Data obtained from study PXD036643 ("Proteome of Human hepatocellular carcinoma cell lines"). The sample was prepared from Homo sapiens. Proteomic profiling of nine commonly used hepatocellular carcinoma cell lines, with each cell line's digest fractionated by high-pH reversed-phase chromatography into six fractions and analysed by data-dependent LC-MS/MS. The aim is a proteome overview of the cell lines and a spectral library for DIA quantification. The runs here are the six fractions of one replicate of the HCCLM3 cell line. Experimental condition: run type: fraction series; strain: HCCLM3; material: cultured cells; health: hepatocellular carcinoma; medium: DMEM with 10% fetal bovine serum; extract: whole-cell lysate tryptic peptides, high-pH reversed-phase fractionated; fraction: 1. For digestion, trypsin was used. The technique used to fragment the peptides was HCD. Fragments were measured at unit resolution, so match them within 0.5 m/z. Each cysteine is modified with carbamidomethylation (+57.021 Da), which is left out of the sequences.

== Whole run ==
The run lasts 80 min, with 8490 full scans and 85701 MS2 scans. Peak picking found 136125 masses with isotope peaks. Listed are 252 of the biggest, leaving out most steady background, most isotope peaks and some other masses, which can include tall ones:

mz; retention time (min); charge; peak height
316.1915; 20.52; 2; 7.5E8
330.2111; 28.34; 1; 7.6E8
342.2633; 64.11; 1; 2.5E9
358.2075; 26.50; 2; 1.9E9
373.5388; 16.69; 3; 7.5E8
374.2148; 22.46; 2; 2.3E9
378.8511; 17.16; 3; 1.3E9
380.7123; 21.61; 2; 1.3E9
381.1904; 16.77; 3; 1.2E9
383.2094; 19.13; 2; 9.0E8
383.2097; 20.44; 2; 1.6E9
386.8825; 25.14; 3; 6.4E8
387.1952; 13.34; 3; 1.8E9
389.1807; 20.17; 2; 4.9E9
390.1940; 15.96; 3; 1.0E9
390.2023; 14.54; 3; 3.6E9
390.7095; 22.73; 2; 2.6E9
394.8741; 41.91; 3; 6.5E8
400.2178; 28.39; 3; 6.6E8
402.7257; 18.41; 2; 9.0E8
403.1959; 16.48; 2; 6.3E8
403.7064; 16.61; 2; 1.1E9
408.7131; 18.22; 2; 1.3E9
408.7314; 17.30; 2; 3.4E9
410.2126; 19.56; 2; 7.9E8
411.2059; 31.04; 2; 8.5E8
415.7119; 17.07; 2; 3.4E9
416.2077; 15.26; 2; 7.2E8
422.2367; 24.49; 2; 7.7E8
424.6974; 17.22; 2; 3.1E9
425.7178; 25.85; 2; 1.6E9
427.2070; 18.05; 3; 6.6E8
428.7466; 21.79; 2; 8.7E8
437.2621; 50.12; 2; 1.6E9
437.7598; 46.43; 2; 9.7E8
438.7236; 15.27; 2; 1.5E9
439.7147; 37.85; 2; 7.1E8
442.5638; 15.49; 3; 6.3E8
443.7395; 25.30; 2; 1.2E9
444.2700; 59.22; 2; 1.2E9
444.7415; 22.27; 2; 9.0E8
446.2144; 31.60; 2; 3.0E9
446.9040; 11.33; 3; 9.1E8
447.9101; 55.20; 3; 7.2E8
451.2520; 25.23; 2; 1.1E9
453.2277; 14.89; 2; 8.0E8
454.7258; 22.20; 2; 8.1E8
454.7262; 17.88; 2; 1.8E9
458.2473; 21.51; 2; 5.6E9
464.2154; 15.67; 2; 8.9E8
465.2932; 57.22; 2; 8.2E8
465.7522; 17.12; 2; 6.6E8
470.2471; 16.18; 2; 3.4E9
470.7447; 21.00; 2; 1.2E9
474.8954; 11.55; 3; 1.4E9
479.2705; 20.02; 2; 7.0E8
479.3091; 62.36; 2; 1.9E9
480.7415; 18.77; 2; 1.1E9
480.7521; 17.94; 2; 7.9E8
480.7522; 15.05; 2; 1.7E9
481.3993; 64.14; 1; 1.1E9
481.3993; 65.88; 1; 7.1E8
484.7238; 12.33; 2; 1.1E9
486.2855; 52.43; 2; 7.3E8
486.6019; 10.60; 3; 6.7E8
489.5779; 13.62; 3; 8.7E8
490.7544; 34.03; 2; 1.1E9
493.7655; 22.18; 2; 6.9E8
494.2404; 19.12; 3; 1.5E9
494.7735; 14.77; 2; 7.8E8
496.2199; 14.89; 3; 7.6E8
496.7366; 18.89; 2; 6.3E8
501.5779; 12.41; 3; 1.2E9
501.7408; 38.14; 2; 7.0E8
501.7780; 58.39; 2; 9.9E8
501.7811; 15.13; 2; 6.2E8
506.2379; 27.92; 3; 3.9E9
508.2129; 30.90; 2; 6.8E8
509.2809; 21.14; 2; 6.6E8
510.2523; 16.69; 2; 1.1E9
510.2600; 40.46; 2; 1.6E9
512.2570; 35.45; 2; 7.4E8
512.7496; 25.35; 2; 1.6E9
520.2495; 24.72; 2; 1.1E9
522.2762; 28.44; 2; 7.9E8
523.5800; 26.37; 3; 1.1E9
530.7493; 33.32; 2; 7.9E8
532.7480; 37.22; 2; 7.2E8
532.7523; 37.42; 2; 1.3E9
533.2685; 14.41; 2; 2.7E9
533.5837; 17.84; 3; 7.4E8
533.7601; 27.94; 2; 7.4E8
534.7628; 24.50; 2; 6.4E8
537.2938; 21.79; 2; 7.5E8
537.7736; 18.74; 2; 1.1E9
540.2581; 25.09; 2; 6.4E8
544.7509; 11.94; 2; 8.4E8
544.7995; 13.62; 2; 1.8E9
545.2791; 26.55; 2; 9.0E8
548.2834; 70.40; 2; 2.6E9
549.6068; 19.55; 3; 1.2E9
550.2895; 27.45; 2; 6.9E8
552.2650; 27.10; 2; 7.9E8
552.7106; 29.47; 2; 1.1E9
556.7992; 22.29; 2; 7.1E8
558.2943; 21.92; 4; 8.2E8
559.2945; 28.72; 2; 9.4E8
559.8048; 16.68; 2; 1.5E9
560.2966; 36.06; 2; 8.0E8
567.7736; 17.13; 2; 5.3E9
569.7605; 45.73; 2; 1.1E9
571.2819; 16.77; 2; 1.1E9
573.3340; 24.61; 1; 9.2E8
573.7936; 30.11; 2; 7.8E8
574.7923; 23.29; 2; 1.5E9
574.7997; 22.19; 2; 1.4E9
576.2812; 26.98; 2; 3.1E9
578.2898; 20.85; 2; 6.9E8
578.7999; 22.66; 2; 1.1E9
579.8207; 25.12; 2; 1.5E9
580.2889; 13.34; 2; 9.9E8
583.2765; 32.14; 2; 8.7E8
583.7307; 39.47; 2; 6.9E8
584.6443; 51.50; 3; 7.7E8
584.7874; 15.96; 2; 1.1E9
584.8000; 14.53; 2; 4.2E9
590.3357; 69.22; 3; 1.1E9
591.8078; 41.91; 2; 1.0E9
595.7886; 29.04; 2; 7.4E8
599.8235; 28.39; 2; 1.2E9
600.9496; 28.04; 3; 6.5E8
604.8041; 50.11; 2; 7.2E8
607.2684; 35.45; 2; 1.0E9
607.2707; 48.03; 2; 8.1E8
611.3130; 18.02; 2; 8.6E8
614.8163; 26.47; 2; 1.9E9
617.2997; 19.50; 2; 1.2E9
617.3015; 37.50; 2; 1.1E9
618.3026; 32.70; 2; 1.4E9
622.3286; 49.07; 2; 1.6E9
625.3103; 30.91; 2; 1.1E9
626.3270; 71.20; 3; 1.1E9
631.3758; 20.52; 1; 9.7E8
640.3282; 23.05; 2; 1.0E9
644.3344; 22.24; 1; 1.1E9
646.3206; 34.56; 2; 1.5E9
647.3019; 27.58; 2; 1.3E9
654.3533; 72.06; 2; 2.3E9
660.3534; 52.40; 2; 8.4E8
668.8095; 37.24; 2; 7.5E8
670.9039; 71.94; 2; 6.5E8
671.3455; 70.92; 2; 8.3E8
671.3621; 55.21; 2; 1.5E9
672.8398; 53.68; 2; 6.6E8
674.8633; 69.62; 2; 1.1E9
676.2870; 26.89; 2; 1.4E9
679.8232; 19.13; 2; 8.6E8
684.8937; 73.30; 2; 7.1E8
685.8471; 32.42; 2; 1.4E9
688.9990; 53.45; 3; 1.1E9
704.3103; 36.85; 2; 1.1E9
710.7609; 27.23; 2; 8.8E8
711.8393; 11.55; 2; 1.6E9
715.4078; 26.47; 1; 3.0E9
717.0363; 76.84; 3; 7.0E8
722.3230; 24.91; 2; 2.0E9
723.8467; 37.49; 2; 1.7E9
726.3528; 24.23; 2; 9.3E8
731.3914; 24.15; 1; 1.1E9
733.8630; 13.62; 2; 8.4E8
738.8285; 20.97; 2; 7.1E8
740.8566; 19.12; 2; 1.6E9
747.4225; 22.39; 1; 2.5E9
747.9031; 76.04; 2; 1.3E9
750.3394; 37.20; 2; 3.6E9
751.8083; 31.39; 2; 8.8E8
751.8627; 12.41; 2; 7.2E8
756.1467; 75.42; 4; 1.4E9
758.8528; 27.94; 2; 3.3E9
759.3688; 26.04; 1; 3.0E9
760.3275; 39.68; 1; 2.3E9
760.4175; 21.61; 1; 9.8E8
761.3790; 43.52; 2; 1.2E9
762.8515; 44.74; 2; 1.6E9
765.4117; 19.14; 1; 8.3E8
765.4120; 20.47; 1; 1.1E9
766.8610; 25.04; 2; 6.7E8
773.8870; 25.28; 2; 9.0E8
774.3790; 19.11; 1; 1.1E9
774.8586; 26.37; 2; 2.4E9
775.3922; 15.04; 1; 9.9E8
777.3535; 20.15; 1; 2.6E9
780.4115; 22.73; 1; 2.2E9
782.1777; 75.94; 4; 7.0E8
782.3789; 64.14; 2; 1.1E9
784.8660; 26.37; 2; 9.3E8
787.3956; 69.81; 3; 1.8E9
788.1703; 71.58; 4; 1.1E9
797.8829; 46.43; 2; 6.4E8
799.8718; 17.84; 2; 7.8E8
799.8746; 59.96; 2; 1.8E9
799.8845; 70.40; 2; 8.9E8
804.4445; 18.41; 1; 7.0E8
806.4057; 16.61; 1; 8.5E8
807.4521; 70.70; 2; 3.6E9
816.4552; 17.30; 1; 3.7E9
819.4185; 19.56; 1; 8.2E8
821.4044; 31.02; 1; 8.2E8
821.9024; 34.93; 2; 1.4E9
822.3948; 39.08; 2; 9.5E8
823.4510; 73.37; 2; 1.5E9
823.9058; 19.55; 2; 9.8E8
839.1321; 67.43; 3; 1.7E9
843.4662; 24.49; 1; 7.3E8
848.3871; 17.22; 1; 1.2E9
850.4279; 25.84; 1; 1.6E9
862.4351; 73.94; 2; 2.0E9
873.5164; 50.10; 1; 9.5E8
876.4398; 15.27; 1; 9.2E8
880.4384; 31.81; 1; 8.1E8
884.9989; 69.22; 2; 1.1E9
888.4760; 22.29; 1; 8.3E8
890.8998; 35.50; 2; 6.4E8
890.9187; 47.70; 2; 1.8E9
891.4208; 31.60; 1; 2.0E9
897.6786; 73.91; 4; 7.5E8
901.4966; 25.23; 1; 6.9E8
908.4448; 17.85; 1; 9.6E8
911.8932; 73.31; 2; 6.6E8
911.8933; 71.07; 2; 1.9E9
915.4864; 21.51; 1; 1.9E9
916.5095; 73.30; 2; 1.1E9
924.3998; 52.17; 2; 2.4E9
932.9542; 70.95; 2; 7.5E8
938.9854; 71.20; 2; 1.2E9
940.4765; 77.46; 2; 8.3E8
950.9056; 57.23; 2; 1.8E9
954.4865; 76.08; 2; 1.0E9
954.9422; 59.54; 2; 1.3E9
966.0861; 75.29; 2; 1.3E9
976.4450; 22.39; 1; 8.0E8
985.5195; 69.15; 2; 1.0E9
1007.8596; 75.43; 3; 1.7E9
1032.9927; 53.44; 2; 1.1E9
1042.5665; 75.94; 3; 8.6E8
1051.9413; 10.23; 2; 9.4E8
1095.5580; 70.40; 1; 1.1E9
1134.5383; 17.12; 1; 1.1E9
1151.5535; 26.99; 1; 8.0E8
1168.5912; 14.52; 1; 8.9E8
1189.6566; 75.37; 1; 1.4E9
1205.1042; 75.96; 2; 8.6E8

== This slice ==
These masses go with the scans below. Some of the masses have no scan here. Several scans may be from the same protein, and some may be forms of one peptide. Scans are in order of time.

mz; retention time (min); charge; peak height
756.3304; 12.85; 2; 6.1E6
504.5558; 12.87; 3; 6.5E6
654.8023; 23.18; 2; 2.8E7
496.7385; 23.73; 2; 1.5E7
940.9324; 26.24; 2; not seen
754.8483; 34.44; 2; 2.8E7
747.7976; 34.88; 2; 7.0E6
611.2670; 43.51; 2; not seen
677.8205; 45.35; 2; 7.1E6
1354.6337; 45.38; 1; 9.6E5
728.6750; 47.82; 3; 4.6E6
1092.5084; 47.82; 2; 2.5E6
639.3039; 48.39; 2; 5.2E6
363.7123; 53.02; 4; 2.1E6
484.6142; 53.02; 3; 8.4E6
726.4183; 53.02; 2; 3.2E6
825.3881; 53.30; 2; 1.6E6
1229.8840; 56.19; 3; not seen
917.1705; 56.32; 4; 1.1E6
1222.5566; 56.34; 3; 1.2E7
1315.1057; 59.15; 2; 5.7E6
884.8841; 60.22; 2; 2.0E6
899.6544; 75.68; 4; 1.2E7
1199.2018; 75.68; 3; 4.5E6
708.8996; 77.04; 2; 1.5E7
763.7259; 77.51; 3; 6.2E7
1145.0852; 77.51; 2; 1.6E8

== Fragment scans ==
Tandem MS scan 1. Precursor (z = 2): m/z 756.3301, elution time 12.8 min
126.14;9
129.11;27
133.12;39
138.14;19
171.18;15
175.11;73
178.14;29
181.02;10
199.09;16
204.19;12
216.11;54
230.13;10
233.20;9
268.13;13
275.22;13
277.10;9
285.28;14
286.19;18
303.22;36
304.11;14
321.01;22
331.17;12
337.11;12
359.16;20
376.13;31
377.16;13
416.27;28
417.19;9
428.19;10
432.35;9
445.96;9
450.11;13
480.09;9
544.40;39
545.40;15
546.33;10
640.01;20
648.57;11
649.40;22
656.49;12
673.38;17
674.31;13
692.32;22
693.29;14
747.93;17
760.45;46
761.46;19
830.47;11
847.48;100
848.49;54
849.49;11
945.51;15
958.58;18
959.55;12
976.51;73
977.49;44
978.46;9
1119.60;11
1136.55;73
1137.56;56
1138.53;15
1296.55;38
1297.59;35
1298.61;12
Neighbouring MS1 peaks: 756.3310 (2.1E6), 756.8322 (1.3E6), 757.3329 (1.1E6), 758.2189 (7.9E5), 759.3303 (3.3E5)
Shortlist:
* TNCCESSEQIKR (prob. 99%)
Source protein: Small subunit processome component 20 homolog (UTP20, O75691)
Interpreted peaks:
y1 175.11
b2-NH3 199.09
b2 216.11
y2-H2O 285.28
y2-NH3 286.19
y2 303.22
b3-NH3 359.16
b3 376.13
y3 416.27
y3+i 417.19
y4 544.40
y4+i 545.40
y5 673.38
y6 760.45
y6+i 761.46
y7-NH3 830.47
y7 847.48
y7+i 848.49
y8 976.51
y8+i 977.49
y9 1136.55
y9+i 1137.56
y10 1296.55
y10+i 1297.59

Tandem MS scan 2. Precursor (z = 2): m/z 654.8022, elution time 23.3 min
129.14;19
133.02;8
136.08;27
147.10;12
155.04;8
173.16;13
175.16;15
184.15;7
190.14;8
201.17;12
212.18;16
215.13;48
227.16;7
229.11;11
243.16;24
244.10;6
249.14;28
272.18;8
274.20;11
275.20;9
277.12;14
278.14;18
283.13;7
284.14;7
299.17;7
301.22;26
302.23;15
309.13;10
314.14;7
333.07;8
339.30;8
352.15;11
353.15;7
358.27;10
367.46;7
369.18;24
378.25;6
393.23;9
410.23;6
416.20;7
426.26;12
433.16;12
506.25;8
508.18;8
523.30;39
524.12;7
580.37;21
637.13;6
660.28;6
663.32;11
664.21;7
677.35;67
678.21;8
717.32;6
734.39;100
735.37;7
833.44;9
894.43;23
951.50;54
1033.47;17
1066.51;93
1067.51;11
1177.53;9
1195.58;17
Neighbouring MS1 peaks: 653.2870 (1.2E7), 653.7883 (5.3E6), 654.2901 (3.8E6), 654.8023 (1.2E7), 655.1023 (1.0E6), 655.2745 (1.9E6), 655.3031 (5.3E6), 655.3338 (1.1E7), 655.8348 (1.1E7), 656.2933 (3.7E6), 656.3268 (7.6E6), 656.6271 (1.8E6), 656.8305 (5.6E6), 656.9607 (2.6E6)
Shortlist:
* LEDGCGPGPGPPR (prob. 99%)
Source protein: E3 ubiquitin-protein ligase TRIM47 (TRIM47, Q96LD4)
Interpreted peaks:
y1 175.16
a2 215.13
b2 243.16
y2 272.18
y7²⁺ 339.30
y3-NH3 352.15
b3 358.27
y3 369.18
y4 426.26
y5-NH3 506.25
y5 523.30
y5+i 524.12
y6 580.37
y7-NH3 660.28
y7 677.35
y7+i 678.21
y8-NH3 717.32
y8 734.39
y8+i 735.37
y9 894.43
y10 951.50
y11 1066.51
y11+i 1067.51
y12-H2O 1177.53
y12 1195.58

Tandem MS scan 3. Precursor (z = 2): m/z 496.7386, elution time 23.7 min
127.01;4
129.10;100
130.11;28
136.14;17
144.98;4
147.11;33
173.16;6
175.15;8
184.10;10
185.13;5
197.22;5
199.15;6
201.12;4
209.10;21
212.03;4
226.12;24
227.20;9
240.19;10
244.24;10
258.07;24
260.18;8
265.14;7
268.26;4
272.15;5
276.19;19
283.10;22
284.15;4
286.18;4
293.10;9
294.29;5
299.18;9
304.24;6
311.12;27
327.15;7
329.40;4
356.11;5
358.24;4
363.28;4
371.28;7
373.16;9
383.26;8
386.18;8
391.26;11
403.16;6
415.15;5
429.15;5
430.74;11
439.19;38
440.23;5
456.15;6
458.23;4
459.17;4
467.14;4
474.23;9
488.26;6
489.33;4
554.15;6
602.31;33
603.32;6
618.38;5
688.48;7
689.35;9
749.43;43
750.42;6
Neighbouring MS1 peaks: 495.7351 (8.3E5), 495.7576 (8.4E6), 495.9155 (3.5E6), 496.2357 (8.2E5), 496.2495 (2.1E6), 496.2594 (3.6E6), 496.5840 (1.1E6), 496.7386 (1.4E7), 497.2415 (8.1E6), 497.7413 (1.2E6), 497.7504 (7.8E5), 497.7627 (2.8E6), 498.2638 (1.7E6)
Shortlist:
* QEQALM(+15.99)EK (prob. 80%)
Source protein: Formin-like protein 2 (FMNL2, Q96PY5), if the peptide is right
Interpreted peaks:
y1-H2O 129.10
y1 147.11
b2-H2O 240.19
b2 258.07
y2 276.19
a3 358.24
b3 386.18
b4-H2O 439.19
a6 689.35

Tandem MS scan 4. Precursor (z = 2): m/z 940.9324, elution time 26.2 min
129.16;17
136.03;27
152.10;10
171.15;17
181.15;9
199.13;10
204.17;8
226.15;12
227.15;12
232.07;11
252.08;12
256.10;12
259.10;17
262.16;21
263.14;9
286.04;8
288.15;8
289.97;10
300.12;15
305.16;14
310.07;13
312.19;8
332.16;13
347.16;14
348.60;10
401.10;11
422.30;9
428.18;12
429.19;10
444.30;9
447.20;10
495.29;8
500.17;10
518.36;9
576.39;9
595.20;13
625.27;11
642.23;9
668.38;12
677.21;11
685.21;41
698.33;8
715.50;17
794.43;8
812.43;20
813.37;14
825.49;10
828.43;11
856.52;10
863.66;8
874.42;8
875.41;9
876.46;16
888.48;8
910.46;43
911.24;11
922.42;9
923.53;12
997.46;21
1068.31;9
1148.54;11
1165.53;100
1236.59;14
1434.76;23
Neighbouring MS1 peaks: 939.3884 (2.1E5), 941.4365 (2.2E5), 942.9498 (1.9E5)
Shortlist:
* STEEPTAPASPQPPNDSR (prob. 99%)
Source protein: Synaptotagmin-13 (SYT13, Q7L8C5)
Interpreted peaks:
b2-H2O 171.15
y2 262.16
b3-H2O 300.12
b4 447.20
y6 685.21
b7-H2O 698.33
b8 or y7 813.37
y8 910.46
y9 997.46
y11-NH3 1148.54
y11 1165.53
y12 1236.59
y14 1434.76

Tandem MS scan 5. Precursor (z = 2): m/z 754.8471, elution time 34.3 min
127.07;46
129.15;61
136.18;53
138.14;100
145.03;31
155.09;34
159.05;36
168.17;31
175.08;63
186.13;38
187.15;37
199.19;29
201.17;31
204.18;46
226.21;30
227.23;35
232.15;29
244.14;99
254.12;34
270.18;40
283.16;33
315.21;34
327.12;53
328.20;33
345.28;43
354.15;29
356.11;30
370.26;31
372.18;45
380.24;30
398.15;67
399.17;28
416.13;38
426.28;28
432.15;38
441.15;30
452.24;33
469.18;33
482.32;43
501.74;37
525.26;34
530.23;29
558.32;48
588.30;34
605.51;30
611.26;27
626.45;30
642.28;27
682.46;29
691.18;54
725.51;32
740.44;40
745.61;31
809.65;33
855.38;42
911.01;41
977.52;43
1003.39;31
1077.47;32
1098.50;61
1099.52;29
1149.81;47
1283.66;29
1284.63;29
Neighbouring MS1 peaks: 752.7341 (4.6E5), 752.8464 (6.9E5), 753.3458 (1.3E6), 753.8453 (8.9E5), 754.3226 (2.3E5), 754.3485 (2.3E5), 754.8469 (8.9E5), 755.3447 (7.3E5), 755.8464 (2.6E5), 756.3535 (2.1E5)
Shortlist:
* GAPGQGWDEEHLGR (prob. 99%)
Source protein: Inositol 1,4,5-trisphosphate receptor-interacting protein-like 2 (ITPRIPL2, Q3MIP1)
Interpreted peaks:
b2 129.15
immonium W 159.05
y1 175.08
b3 226.21
y2 232.15
b4 283.16
y3 345.28
y4 482.32
y5 611.26
y11²⁺ 642.28
y6 740.44
p-H2O²⁺ 745.61
y7 855.38
y9 1098.50
y9+i 1099.52
y11 1283.66
y11+i 1284.63

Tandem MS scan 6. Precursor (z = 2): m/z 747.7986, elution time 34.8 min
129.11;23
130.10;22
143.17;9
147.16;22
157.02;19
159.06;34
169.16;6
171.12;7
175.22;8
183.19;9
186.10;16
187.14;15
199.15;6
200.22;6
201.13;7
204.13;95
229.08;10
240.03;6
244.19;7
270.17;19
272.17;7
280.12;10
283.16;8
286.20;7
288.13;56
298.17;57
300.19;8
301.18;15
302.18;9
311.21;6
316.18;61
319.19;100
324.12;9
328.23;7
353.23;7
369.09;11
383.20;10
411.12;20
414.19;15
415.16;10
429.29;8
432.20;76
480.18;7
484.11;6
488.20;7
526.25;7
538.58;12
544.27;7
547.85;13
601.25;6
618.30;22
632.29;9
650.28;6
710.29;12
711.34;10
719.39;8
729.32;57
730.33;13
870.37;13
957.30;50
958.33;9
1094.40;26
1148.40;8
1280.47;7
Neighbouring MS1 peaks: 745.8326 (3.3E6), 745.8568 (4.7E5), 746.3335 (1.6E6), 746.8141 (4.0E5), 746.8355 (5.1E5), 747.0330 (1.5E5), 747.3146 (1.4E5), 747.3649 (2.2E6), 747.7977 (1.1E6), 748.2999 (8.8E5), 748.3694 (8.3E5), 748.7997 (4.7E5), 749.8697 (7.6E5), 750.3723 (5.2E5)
Shortlist:
* LTWHSCPEDEAQ with a sodium ion in place of a proton (+21.982 Da); the site is not settled (prob. 90%)
Source protein: Chromobox protein homolog 3 (CBX3, Q13185)
Interpreted peaks:
y1-H2O 129.11
y1 147.16
immonium W 159.06
y2-NH3 201.13
y3 369.09
b3-H2O 383.20
y4 484.11
y9²⁺ 547.85
y6 710.29
y7 870.37
y8 957.30
y8+i 958.33
y9 1094.40
y10 1280.47

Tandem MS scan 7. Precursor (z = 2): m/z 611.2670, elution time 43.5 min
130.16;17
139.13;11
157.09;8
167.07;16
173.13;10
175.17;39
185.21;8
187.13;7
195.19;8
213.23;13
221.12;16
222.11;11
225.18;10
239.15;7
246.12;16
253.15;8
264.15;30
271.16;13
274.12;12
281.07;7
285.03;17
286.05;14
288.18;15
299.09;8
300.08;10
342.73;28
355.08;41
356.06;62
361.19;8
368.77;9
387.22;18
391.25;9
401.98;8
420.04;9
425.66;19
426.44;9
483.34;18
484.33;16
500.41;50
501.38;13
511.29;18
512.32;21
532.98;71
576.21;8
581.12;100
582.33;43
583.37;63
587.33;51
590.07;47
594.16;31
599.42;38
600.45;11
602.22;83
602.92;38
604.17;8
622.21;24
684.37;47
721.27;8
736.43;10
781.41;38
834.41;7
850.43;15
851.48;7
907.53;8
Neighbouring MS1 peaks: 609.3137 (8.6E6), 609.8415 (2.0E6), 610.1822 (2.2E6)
Shortlist:
* RNMMAACDPR (prob. 95%)
Source protein: Tubulin beta-6 chain (TUBB6, Q9BUF5)
Interpreted peaks:
y1-H2O 157.09
y1 175.17
b2-H2O 253.15
b2 271.16
y3 387.22
p-H2O²⁺ 602.22

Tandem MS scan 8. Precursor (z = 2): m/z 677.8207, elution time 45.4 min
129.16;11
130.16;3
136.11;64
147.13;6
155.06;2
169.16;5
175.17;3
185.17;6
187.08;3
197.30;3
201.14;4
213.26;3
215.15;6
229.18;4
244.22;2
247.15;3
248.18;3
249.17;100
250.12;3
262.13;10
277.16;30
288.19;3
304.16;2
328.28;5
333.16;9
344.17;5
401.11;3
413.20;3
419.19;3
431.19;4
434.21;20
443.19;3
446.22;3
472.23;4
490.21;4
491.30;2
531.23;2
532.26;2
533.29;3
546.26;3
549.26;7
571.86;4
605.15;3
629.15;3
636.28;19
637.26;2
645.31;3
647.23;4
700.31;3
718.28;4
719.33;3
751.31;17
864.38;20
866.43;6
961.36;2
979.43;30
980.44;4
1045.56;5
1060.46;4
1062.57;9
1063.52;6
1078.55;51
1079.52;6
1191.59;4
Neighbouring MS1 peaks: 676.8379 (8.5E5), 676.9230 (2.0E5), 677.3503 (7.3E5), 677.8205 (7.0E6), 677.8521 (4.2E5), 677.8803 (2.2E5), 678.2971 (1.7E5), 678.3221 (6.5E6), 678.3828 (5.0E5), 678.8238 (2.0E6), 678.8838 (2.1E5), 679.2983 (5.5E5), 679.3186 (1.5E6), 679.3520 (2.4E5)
Shortlist:
* YIVDLDSDTADK (prob. 99%)
Source protein: E3 ubiquitin-protein ligase TRIM47 (TRIM47, Q96LD4)
Interpreted peaks:
y1-H2O 129.16
y1 147.13
y2-H2O 244.22
a2 249.17
y2 262.13
b2 277.16
y3 333.16
y4 434.21
y9²⁺ 490.21
y5-NH3 532.26
y5 549.26
y6 636.28
y6+i 637.26
b6 719.33
y7 751.31
y8 864.38
y9-H2O 961.36
y9 979.43
y9+i 980.44
y10-H2O 1060.46
y10 1078.55
y10+i 1079.52
y11 1191.59

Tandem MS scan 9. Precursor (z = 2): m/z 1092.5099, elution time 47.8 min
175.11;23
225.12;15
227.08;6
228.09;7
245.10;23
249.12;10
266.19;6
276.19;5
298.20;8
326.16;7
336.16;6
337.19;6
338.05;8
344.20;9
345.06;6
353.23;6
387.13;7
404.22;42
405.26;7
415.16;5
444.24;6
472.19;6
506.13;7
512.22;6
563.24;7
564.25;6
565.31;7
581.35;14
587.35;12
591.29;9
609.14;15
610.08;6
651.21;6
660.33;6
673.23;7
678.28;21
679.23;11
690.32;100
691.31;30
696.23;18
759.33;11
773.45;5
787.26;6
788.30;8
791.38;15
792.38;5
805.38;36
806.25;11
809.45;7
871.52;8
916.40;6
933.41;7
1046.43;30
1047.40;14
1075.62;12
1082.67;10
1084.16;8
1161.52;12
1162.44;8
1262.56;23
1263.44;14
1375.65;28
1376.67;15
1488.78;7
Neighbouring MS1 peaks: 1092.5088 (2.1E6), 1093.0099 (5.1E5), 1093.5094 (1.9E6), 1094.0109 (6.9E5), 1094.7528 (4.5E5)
Shortlist:
* EDVQHSIITDLQN(+0.98)GNDQTR (prob. 95%)
Source protein: DNA polymerase delta catalytic subunit (POLD1, P28340)
Interpreted peaks:
y1 175.11
b2-H2O 227.08
b2-NH3 228.09
b2 245.10
y2 276.19
b3-H2O 326.16
b3 344.20
y3-NH3 387.13
y3 404.22
y3+i 405.26
a4 444.24
b4 472.19
b9²⁺ 512.22
y10²⁺ or a5 581.35
b5-H2O 591.29
b5 609.14
b5+i 610.08
y6-NH3 673.23
b6-H2O 678.28
y6 690.32
y6+i 691.31
b6 696.23
y7-H2O 787.26
y7-NH3 or y14²⁺ 788.30
b7-H2O 791.38
y7 805.38
y7+i 806.25
b7 809.45
y8-NH3 916.40
y8 933.41
y9 1046.43
y9+i 1047.40
y10 1161.52
y10+i 1162.44
y11 1262.56
y11+i 1263.44
y12 1375.65
y12+i 1376.67
y13 1488.78

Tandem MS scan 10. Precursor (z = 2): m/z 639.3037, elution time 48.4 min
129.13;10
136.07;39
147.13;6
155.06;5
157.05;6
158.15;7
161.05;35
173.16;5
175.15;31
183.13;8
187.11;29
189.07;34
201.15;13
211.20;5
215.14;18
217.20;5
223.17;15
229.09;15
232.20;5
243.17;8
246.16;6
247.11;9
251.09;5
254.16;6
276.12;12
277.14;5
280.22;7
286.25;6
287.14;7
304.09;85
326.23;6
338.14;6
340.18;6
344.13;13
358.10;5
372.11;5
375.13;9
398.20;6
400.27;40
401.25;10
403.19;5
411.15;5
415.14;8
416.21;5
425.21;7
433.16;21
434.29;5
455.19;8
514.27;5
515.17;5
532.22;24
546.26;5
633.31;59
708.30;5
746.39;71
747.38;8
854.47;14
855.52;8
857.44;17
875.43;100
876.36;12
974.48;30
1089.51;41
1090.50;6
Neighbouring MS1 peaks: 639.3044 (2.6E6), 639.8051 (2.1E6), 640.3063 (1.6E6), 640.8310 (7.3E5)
Shortlist:
* M(+15.99)VELEQEVER (prob. 95%)
Source protein: Isoform 2 of 2-oxoglutarate and iron-dependent oxygenase domain-containing protein 2 (OGFOD2, Q6N063-2)
Interpreted peaks:
y1-H2O 157.05
y1-NH3 158.15
y1 175.15
b2-H2O 229.09
b2 247.11
y2-H2O 286.25
y2-NH3 287.14
y2 304.09
b3-H2O 358.10
y3 403.19
y4-H2O 514.27
y4 532.22
b6 746.39
b6+i 747.38
b7-H2O 857.44
b7 875.43
b7+i 876.36
b8 974.48

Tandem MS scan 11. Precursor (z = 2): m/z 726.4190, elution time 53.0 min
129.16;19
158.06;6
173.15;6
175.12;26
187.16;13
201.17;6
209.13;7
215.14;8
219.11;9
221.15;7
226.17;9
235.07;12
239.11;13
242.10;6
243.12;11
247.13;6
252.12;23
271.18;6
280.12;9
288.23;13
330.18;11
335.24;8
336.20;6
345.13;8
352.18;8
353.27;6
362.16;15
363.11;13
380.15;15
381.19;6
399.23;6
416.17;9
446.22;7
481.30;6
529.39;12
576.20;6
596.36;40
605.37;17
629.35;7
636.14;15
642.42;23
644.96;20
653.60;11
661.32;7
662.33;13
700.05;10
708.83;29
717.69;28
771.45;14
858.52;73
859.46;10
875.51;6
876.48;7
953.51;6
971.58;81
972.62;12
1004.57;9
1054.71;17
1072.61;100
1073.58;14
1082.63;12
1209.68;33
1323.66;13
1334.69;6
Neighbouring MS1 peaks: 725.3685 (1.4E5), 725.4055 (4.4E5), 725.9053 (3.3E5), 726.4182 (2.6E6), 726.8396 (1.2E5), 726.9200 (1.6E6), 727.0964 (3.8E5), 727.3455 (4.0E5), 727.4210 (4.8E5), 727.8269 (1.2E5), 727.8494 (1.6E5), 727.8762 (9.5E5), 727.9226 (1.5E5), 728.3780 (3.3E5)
Shortlist:
* KNHTLSELLQLR (prob. 99%)
Source protein: E3 ubiquitin-protein ligase TRIM47 (TRIM47, Q96LD4)
Interpreted peaks:
y1-NH3 158.06
y1 175.12
a2 215.14
b2-NH3 226.17
b2 243.12
y2-NH3 271.18
y2 288.23
a3 352.18
b3-H2O 362.16
b3 380.15
y3-NH3 399.23
y3 416.17
b4 481.30
y4 529.39
b5-H2O 576.20
y10-H2O²⁺ 596.36
y10²⁺ 605.37
y5 642.42
y11²⁺ 662.33
p-H2O²⁺ 717.69
y6 771.45
y7 858.52
y7+i 859.46
y8-H2O 953.51
y8 971.58
y8+i 972.62
y9-H2O 1054.71
y9 1072.61
y9+i 1073.58
y10 1209.68
y11 1323.66

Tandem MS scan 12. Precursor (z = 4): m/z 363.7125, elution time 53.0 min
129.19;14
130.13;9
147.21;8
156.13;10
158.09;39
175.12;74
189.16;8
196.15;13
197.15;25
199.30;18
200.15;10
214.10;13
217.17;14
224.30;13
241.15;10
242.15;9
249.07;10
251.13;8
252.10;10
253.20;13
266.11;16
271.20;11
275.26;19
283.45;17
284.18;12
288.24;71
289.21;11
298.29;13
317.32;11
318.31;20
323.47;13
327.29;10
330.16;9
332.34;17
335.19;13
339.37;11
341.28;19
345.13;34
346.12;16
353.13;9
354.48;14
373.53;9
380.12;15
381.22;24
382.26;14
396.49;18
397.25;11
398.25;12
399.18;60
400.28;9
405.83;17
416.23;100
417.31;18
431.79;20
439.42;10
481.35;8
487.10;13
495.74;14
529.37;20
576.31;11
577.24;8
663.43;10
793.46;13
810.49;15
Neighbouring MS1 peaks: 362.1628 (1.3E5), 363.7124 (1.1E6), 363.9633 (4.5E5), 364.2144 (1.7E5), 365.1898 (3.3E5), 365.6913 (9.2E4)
Same neutral mass as scan 11, at another charge and at about the same time. The peaks in common include that scan's b4, y1, y2, y3 and y4.
Shortlist:
* KNHTLSELLQLR (prob. 99%)
Source protein: E3 ubiquitin-protein ligase TRIM47 (TRIM47, Q96LD4)
Interpreted peaks:
y1-NH3 158.09
y1 175.12
b4²⁺ 241.15
y2-NH3 or b7³⁺ 271.20
y2 288.24
b6²⁺ 341.28
b7²⁺ 405.83
y3 416.23
y3+i 417.31
b4 481.35
y4 529.37
b5-H2O 576.31
b7 810.49

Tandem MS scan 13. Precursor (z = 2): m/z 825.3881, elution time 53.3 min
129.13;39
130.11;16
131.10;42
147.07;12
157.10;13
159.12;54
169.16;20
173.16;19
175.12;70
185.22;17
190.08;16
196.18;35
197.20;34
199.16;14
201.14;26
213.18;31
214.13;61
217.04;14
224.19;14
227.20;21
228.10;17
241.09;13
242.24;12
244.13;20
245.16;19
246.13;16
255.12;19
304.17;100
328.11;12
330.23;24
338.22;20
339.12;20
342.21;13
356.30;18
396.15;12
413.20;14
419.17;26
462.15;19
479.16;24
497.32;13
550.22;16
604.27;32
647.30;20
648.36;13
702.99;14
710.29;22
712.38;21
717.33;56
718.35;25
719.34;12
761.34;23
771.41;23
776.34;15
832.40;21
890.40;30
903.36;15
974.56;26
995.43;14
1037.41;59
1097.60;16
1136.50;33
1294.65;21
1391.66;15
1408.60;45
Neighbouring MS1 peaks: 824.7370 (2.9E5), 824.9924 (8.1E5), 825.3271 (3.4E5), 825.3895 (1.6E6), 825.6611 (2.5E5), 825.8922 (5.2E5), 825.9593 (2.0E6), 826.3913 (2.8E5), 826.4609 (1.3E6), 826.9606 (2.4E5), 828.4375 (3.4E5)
Shortlist:
* QINGTVFNEIDDER (prob. 99%)
Source protein: Formin-like protein 2 (FMNL2, Q96PY5)
Interpreted peaks:
y1-H2O 157.10
y1 175.12
a2 214.13
b2-H2O 224.19
y2 304.17
a3 328.11
b3-H2O 338.22
b3-NH3 339.12
b3 356.30
b4-NH3 396.15
b4 413.20
y3 419.17
b5-NH3 497.32
y5 647.30
y13²⁺ 761.34
y6 776.34
y7 890.40
y8 1037.41
y9 1136.50
y11 1294.65
y12 1408.60

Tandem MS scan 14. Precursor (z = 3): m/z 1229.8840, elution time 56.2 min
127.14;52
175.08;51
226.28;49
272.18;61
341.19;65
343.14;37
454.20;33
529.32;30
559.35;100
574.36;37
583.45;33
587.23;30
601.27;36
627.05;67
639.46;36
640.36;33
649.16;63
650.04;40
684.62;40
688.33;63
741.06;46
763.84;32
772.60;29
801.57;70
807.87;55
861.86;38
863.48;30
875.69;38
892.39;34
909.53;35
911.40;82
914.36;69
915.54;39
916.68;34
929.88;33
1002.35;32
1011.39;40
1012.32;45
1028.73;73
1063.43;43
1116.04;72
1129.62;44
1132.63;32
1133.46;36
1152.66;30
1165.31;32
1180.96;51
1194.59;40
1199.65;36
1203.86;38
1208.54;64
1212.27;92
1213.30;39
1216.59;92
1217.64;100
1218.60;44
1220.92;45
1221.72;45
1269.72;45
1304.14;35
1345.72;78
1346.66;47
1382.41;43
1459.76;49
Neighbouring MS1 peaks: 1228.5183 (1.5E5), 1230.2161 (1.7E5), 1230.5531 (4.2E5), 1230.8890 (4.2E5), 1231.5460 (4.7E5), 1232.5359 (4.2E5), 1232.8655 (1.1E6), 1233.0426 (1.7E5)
Shortlist:
* GPGGNEDGPQKLDSEADAEPQDLESTNLLESEAPR + a sodium ion in place of a proton (+21.982 Da) (site open) (prob. 90%)
Source protein: E3 ubiquitin-protein ligase TRIM47 (TRIM47, Q96LD4)
Interpreted peaks:
a2 127.14
y1 175.08
y2 272.18
y3 343.14
y5 559.35
b7 627.05
y6 688.33
y7 801.57
b10 909.53
y8 914.36
y8+i 915.54
y18²⁺ 1011.39
y9 1028.73
y10 1129.62
y22²⁺ 1212.27
y11 1216.59
y23²⁺ 1269.72
y12 1345.72
y12+i 1346.66

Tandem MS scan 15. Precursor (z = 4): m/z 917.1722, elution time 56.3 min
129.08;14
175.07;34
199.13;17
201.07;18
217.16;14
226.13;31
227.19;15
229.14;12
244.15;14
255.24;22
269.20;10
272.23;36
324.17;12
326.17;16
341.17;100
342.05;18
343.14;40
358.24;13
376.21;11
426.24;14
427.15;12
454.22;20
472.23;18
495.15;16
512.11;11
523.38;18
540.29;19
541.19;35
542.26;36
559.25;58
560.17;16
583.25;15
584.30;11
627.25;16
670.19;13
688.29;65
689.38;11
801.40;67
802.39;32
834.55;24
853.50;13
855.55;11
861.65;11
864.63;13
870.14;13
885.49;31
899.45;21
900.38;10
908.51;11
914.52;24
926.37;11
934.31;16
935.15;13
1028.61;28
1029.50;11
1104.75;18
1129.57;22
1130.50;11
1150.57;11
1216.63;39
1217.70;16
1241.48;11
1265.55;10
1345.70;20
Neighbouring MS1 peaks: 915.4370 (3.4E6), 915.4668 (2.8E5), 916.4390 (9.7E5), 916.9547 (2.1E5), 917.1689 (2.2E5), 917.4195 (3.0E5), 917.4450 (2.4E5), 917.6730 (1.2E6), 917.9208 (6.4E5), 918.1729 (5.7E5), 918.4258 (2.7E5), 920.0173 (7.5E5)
Against scan 14, the neutral mass is about 21.97 Da lighter. The peaks in common include that scan's y5, y6, y7, y8, y9, y10, y11 and y12.
Shortlist:
* GPGGNEDGPQKLDSEADAEPQDLESTNLLESEAPR (prob. 99%)
Source protein: E3 ubiquitin-protein ligase TRIM47 (TRIM47, Q96LD4)
Interpreted peaks:
y1 175.07
b4 269.20
y2 272.23
y3-NH3 326.17
y3 343.14
y4-H2O 454.22
y4 472.23
b6-NH3 495.15
b6 512.11
y5-NH3 542.26
y5 559.25
y5+i 560.17
b7 627.25
y6 688.29
y6+i 689.38
y7 801.40
y7+i 802.39
b17²⁺ 834.55
b18²⁺ 870.14
y8 914.52
b19²⁺ 934.31
y9 1028.61
y9+i 1029.50
b22²⁺ 1104.75
y10 1129.57
y10+i 1130.50
b12 1150.57
y11 1216.63
y11+i 1217.70
b13 1265.55
y12 1345.70

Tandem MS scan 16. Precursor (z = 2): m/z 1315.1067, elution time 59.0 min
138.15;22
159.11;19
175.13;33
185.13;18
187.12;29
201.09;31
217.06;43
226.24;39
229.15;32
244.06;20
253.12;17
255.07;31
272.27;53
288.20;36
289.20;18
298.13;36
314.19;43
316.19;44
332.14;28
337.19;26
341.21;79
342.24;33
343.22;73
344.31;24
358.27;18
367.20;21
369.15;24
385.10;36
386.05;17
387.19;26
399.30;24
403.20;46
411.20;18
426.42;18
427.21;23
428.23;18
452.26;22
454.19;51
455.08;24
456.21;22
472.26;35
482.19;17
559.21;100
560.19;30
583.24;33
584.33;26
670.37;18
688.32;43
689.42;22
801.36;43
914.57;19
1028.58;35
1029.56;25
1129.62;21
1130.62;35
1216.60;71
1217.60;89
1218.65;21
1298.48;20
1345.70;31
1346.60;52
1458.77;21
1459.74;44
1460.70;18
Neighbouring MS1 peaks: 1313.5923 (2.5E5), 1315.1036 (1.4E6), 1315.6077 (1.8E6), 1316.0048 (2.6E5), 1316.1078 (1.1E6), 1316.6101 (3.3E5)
Relative to scan 15, the neutral mass is about 1036.46 Da lighter. The peaks in common include that scan's y5, y6, y7, y8, y9, y10, y11 and y12. Shifted by that mass: scan 15's b13 to 229.15 (b2 here).
Shortlist:
* LDSEADAEPQDLESTNLLESEAPR (prob. 99%)
Source protein: E3 ubiquitin-protein ligase TRIM47 (TRIM47, Q96LD4)
Interpreted peaks:
y1 175.13
a2 201.09
b2 229.15
y2 272.27
a3 288.20
b3-H2O 298.13
b3 316.19
y3 343.22
b4-H2O 427.21
y4 472.26
y5 559.21
y5+i 560.19
y6-H2O 670.37
y6 688.32
y6+i 689.42
y7 801.36
y8 914.57
y9 1028.58
y9+i 1029.56
y10 1129.62
y11 1216.60
y12 1345.70
y13 1458.77

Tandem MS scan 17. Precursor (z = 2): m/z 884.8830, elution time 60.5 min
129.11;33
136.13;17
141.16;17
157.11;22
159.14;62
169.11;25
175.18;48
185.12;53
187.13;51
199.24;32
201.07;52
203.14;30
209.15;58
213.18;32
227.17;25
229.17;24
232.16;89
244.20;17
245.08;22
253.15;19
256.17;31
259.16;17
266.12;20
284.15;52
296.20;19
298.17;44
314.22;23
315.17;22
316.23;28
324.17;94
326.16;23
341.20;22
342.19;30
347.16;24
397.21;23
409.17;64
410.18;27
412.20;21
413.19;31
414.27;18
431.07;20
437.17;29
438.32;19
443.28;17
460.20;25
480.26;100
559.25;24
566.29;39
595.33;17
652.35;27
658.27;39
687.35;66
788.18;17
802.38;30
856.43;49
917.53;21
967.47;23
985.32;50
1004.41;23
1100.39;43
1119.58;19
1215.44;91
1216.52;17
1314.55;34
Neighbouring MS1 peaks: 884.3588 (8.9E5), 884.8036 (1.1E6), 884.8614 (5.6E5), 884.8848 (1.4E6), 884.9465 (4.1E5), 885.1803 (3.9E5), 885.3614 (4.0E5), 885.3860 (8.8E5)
Shortlist:
* EPDLVDDEGFGDGFTR (prob. 99%)
Source protein: Isoform 2 of 2-oxoglutarate and iron-dependent oxygenase domain-containing protein 2 (OGFOD2, Q6N063-2) (or a close relative)
Interpreted peaks:
y1-H2O 157.11
y1 175.18
a2 199.24
b2-H2O 209.15
b2 227.17
y2-NH3 259.16
a3 314.22
b3-H2O 324.17
b3 342.19
b4-H2O 437.17
y4 480.26
y5 595.33
y6 652.35
y12²⁺ 658.27
y8 856.43
y9-H2O 967.47
y9 985.32
y10 1100.39
y11 1215.44
y11+i 1216.52
y12 1314.55

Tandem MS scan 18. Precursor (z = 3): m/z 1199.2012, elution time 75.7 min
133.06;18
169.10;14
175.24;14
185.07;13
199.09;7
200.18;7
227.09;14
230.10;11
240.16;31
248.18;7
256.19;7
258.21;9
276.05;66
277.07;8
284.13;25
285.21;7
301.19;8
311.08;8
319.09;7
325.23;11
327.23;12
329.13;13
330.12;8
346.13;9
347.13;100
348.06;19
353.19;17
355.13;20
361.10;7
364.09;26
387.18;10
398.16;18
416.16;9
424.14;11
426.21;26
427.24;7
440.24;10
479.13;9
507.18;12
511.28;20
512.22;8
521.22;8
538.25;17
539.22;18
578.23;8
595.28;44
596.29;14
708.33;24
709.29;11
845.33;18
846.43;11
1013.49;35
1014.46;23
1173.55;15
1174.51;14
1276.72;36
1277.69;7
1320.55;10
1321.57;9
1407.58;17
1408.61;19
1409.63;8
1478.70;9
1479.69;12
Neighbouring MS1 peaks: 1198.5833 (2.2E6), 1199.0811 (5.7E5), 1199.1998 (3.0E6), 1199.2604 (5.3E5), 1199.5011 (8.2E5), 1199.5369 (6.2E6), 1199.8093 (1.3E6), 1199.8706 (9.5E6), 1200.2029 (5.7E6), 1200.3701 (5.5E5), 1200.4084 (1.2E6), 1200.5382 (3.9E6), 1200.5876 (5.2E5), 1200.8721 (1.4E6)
Shortlist:
* CDACPEGAALPAALSCLSCLASFCPAHLGPHER (prob. 90%)
Source protein: E3 ubiquitin-protein ligase TRIM47 (TRIM47, Q96LD4)
Interpreted peaks:
a1 133.06
y1 175.24
a2 248.18
b2 276.05
a3 319.09
b3-H2O 329.13
b3 347.13
y3-NH3 424.14
a4 479.13
b4 507.18
y4-NH3 521.22
y4 538.25
y5-NH3 578.23
y5 595.28
y5+i 596.29
y6 708.33
y6+i 709.29
y7 845.33
y7+i 846.43
y9 1013.49
y9+i 1014.46
y10 1173.55
y10+i 1174.51
y11 1320.55
y11+i 1321.57
y12 1407.58
y12+i 1408.61
y13 1478.70

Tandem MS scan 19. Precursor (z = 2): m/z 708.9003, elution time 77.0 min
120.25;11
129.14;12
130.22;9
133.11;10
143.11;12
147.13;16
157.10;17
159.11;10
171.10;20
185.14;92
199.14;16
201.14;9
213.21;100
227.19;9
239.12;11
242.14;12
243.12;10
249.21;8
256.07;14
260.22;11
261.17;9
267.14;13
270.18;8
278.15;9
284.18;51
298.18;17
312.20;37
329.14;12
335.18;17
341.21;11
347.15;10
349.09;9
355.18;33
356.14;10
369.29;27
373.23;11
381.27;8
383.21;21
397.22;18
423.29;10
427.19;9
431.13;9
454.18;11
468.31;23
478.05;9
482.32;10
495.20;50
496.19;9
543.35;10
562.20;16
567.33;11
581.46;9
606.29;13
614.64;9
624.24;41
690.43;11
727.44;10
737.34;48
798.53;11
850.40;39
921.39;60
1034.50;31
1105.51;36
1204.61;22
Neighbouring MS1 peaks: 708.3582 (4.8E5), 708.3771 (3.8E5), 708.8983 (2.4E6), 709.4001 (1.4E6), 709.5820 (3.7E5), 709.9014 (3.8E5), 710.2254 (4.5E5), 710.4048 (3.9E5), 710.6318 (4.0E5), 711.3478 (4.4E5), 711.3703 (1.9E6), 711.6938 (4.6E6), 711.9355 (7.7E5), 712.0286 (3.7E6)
Shortlist:
* VLVALALIECGMK (prob. 99%)
Source protein: Protein tyrosine phosphatase type IVA 2 (PTP4A2, Q12974)
Interpreted peaks:
y1-H2O 129.14
y1 147.13
a2 185.14
b2 213.21
y2-H2O 260.22
y2 278.15
a3 284.18
b3 312.20
y3 335.18
a4 355.18
y6²⁺ 369.29
b4 383.21
a5 468.31
y4 495.20
y4+i 496.19
b6 567.33
y5 624.24
y6 737.34
y7 850.40
y8 921.39
y9 1034.50
y10 1105.51
y11 1204.61

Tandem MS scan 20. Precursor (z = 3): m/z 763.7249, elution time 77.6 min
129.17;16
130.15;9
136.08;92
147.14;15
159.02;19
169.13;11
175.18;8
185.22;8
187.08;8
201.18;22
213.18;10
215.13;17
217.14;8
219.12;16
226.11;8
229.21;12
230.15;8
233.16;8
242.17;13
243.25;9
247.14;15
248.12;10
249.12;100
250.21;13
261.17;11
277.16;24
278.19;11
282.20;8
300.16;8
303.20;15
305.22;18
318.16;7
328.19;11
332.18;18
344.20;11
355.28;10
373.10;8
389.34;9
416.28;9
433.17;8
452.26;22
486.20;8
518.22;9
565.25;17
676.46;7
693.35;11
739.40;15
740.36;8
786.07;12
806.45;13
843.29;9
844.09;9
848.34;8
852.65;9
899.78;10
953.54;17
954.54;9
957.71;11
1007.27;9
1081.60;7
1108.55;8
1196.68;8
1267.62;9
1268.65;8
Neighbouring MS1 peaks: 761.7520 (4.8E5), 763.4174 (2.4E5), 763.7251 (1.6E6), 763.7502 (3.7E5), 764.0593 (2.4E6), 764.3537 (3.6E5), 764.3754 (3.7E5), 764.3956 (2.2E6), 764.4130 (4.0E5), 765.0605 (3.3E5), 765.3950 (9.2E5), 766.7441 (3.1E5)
Compared with scan 8, the neutral mass is about 934.53 Da heavier. Recurring here: scan 8's b2 and y1. Shifted by that mass, divided by the ion's charge: scan 8's y2 to 1196.68 (y10 here), y3 to 1267.62 (y11 here), y9²⁺ to 957.71 (y17²⁺ here).
Shortlist:
* YIVDLDSDTADKFLQLFGTK (prob. 99%)
Source protein: E3 ubiquitin-protein ligase TRIM47 (TRIM47, Q96LD4)
Interpreted peaks:
immonium Y 136.08
y1 147.14
a2 249.12
b2 277.16
y3 305.22
y4 452.26
y5 565.25
y6 693.35
y14²⁺ 786.07
y7 806.45
y15²⁺ 843.29
y8 953.54
y8+i 954.54
y17²⁺ 957.71
y18²⁺ 1007.27
y9 1081.60
y10 1196.68
y11 1267.62
y11+i 1268.65

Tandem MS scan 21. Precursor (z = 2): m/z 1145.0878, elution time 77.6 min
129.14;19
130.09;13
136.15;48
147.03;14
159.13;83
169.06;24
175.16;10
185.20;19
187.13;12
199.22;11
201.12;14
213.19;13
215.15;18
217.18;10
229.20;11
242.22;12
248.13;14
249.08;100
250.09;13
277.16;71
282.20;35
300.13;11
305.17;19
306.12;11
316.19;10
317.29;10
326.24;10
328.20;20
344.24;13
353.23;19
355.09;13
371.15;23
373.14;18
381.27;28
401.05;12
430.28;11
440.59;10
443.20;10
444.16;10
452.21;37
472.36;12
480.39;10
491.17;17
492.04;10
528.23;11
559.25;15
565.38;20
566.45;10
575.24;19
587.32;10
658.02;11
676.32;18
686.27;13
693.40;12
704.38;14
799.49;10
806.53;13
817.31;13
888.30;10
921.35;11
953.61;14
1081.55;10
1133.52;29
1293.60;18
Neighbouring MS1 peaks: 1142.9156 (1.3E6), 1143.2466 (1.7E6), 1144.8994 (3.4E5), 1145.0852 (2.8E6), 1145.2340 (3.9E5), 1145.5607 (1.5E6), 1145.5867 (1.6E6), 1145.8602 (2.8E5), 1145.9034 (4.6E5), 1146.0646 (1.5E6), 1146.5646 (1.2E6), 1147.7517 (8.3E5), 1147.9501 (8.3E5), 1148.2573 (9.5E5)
The same neutral mass as scan 20, at another charge and at about the same time. Shared peaks include scan 20's b2, y1, y3, y4, y5, y6, y8 and y9.
Shortlist:
* YIVDLDSDTADKFLQLFGTK (prob. 99%)
Source protein: E3 ubiquitin-protein ligase TRIM47 (TRIM47, Q96LD4)
Interpreted peaks:
y1-H2O 129.14
y1 147.03
y2 248.13
a2 249.08
b2 277.16
y3 305.17
y4 452.21
b4 491.17
y5 565.38
y5+i 566.45
y6 693.40
y7 or b7 806.53
b8 921.35
y8 953.61
y9 1081.55

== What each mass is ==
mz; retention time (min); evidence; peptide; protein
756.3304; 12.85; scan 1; TNCCESSEQIKR; UTP20
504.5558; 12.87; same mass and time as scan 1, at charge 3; TNCCESSEQIKR; UTP20
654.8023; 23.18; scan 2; LEDGCGPGPGPPR; TRIM47
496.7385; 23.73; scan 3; QEQALM(+15.99)EK (uncertain); FMNL2, if the peptide is right
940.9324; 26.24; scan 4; STEEPTAPASPQPPNDSR; SYT13
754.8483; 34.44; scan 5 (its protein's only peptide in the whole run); GAPGQGWDEEHLGR; ITPRIPL2 (rests on one peptide)
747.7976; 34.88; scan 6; LTWHSCPEDEAQ with a sodium ion in place of a proton (+21.982 Da) (unlocalised); CBX3
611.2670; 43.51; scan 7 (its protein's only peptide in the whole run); RNMMAACDPR; TUBB6 (rests on one peptide)
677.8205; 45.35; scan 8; YIVDLDSDTADK; TRIM47
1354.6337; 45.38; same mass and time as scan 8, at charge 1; YIVDLDSDTADK; TRIM47
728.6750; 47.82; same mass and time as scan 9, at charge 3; EDVQHSIITDLQN(+0.98)GNDQTR; POLD1
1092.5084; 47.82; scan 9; EDVQHSIITDLQN(+0.98)GNDQTR; POLD1
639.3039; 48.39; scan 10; M(+15.99)VELEQEVER; OGFOD2
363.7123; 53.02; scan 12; KNHTLSELLQLR; TRIM47
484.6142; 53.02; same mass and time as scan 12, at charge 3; KNHTLSELLQLR; TRIM47
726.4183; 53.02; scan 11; KNHTLSELLQLR; TRIM47
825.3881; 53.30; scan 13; QINGTVFNEIDDER; FMNL2
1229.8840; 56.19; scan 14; GPGGNEDGPQKLDSEADAEPQDLESTNLLESEAPR plus a sodium ion in place of a proton (+21.982 Da), site not determined; TRIM47
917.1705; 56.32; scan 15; GPGGNEDGPQKLDSEADAEPQDLESTNLLESEAPR; TRIM47
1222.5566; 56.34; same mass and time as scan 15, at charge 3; GPGGNEDGPQKLDSEADAEPQDLESTNLLESEAPR; TRIM47
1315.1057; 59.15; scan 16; LDSEADAEPQDLESTNLLESEAPR; TRIM47
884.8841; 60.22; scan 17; EPDLVDDEGFGDGFTR; OGFOD2 (or a close relative)
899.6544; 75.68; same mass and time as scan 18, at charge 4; CDACPEGAALPAALSCLSCLASFCPAHLGPHER; TRIM47
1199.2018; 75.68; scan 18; CDACPEGAALPAALSCLSCLASFCPAHLGPHER; TRIM47
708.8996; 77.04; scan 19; VLVALALIECGMK; PTP4A2
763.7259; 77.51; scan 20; YIVDLDSDTADKFLQLFGTK; TRIM47
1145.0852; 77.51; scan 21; YIVDLDSDTADKFLQLFGTK; TRIM47

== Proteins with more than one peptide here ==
- Scans 2, 8, 11, 12, 14, 15, 16, 18, 20 and 21: 7 peptides of E3 ubiquitin-protein ligase TRIM47 (TRIM47, Q96LD4). These scans cover residues 69-80, 129-161, 343-355, 386-420 and 428-447 of its 638 residues.
- Scans 10 and 17: 2 peptides of Isoform 2 of 2-oxoglutarate and iron-dependent oxygenase domain-containing protein 2 (OGFOD2, Q6N063-2). These scans cover residues 1-10 and 263-278 of its 290 residues. 1 of the peptides could also come from a close relative.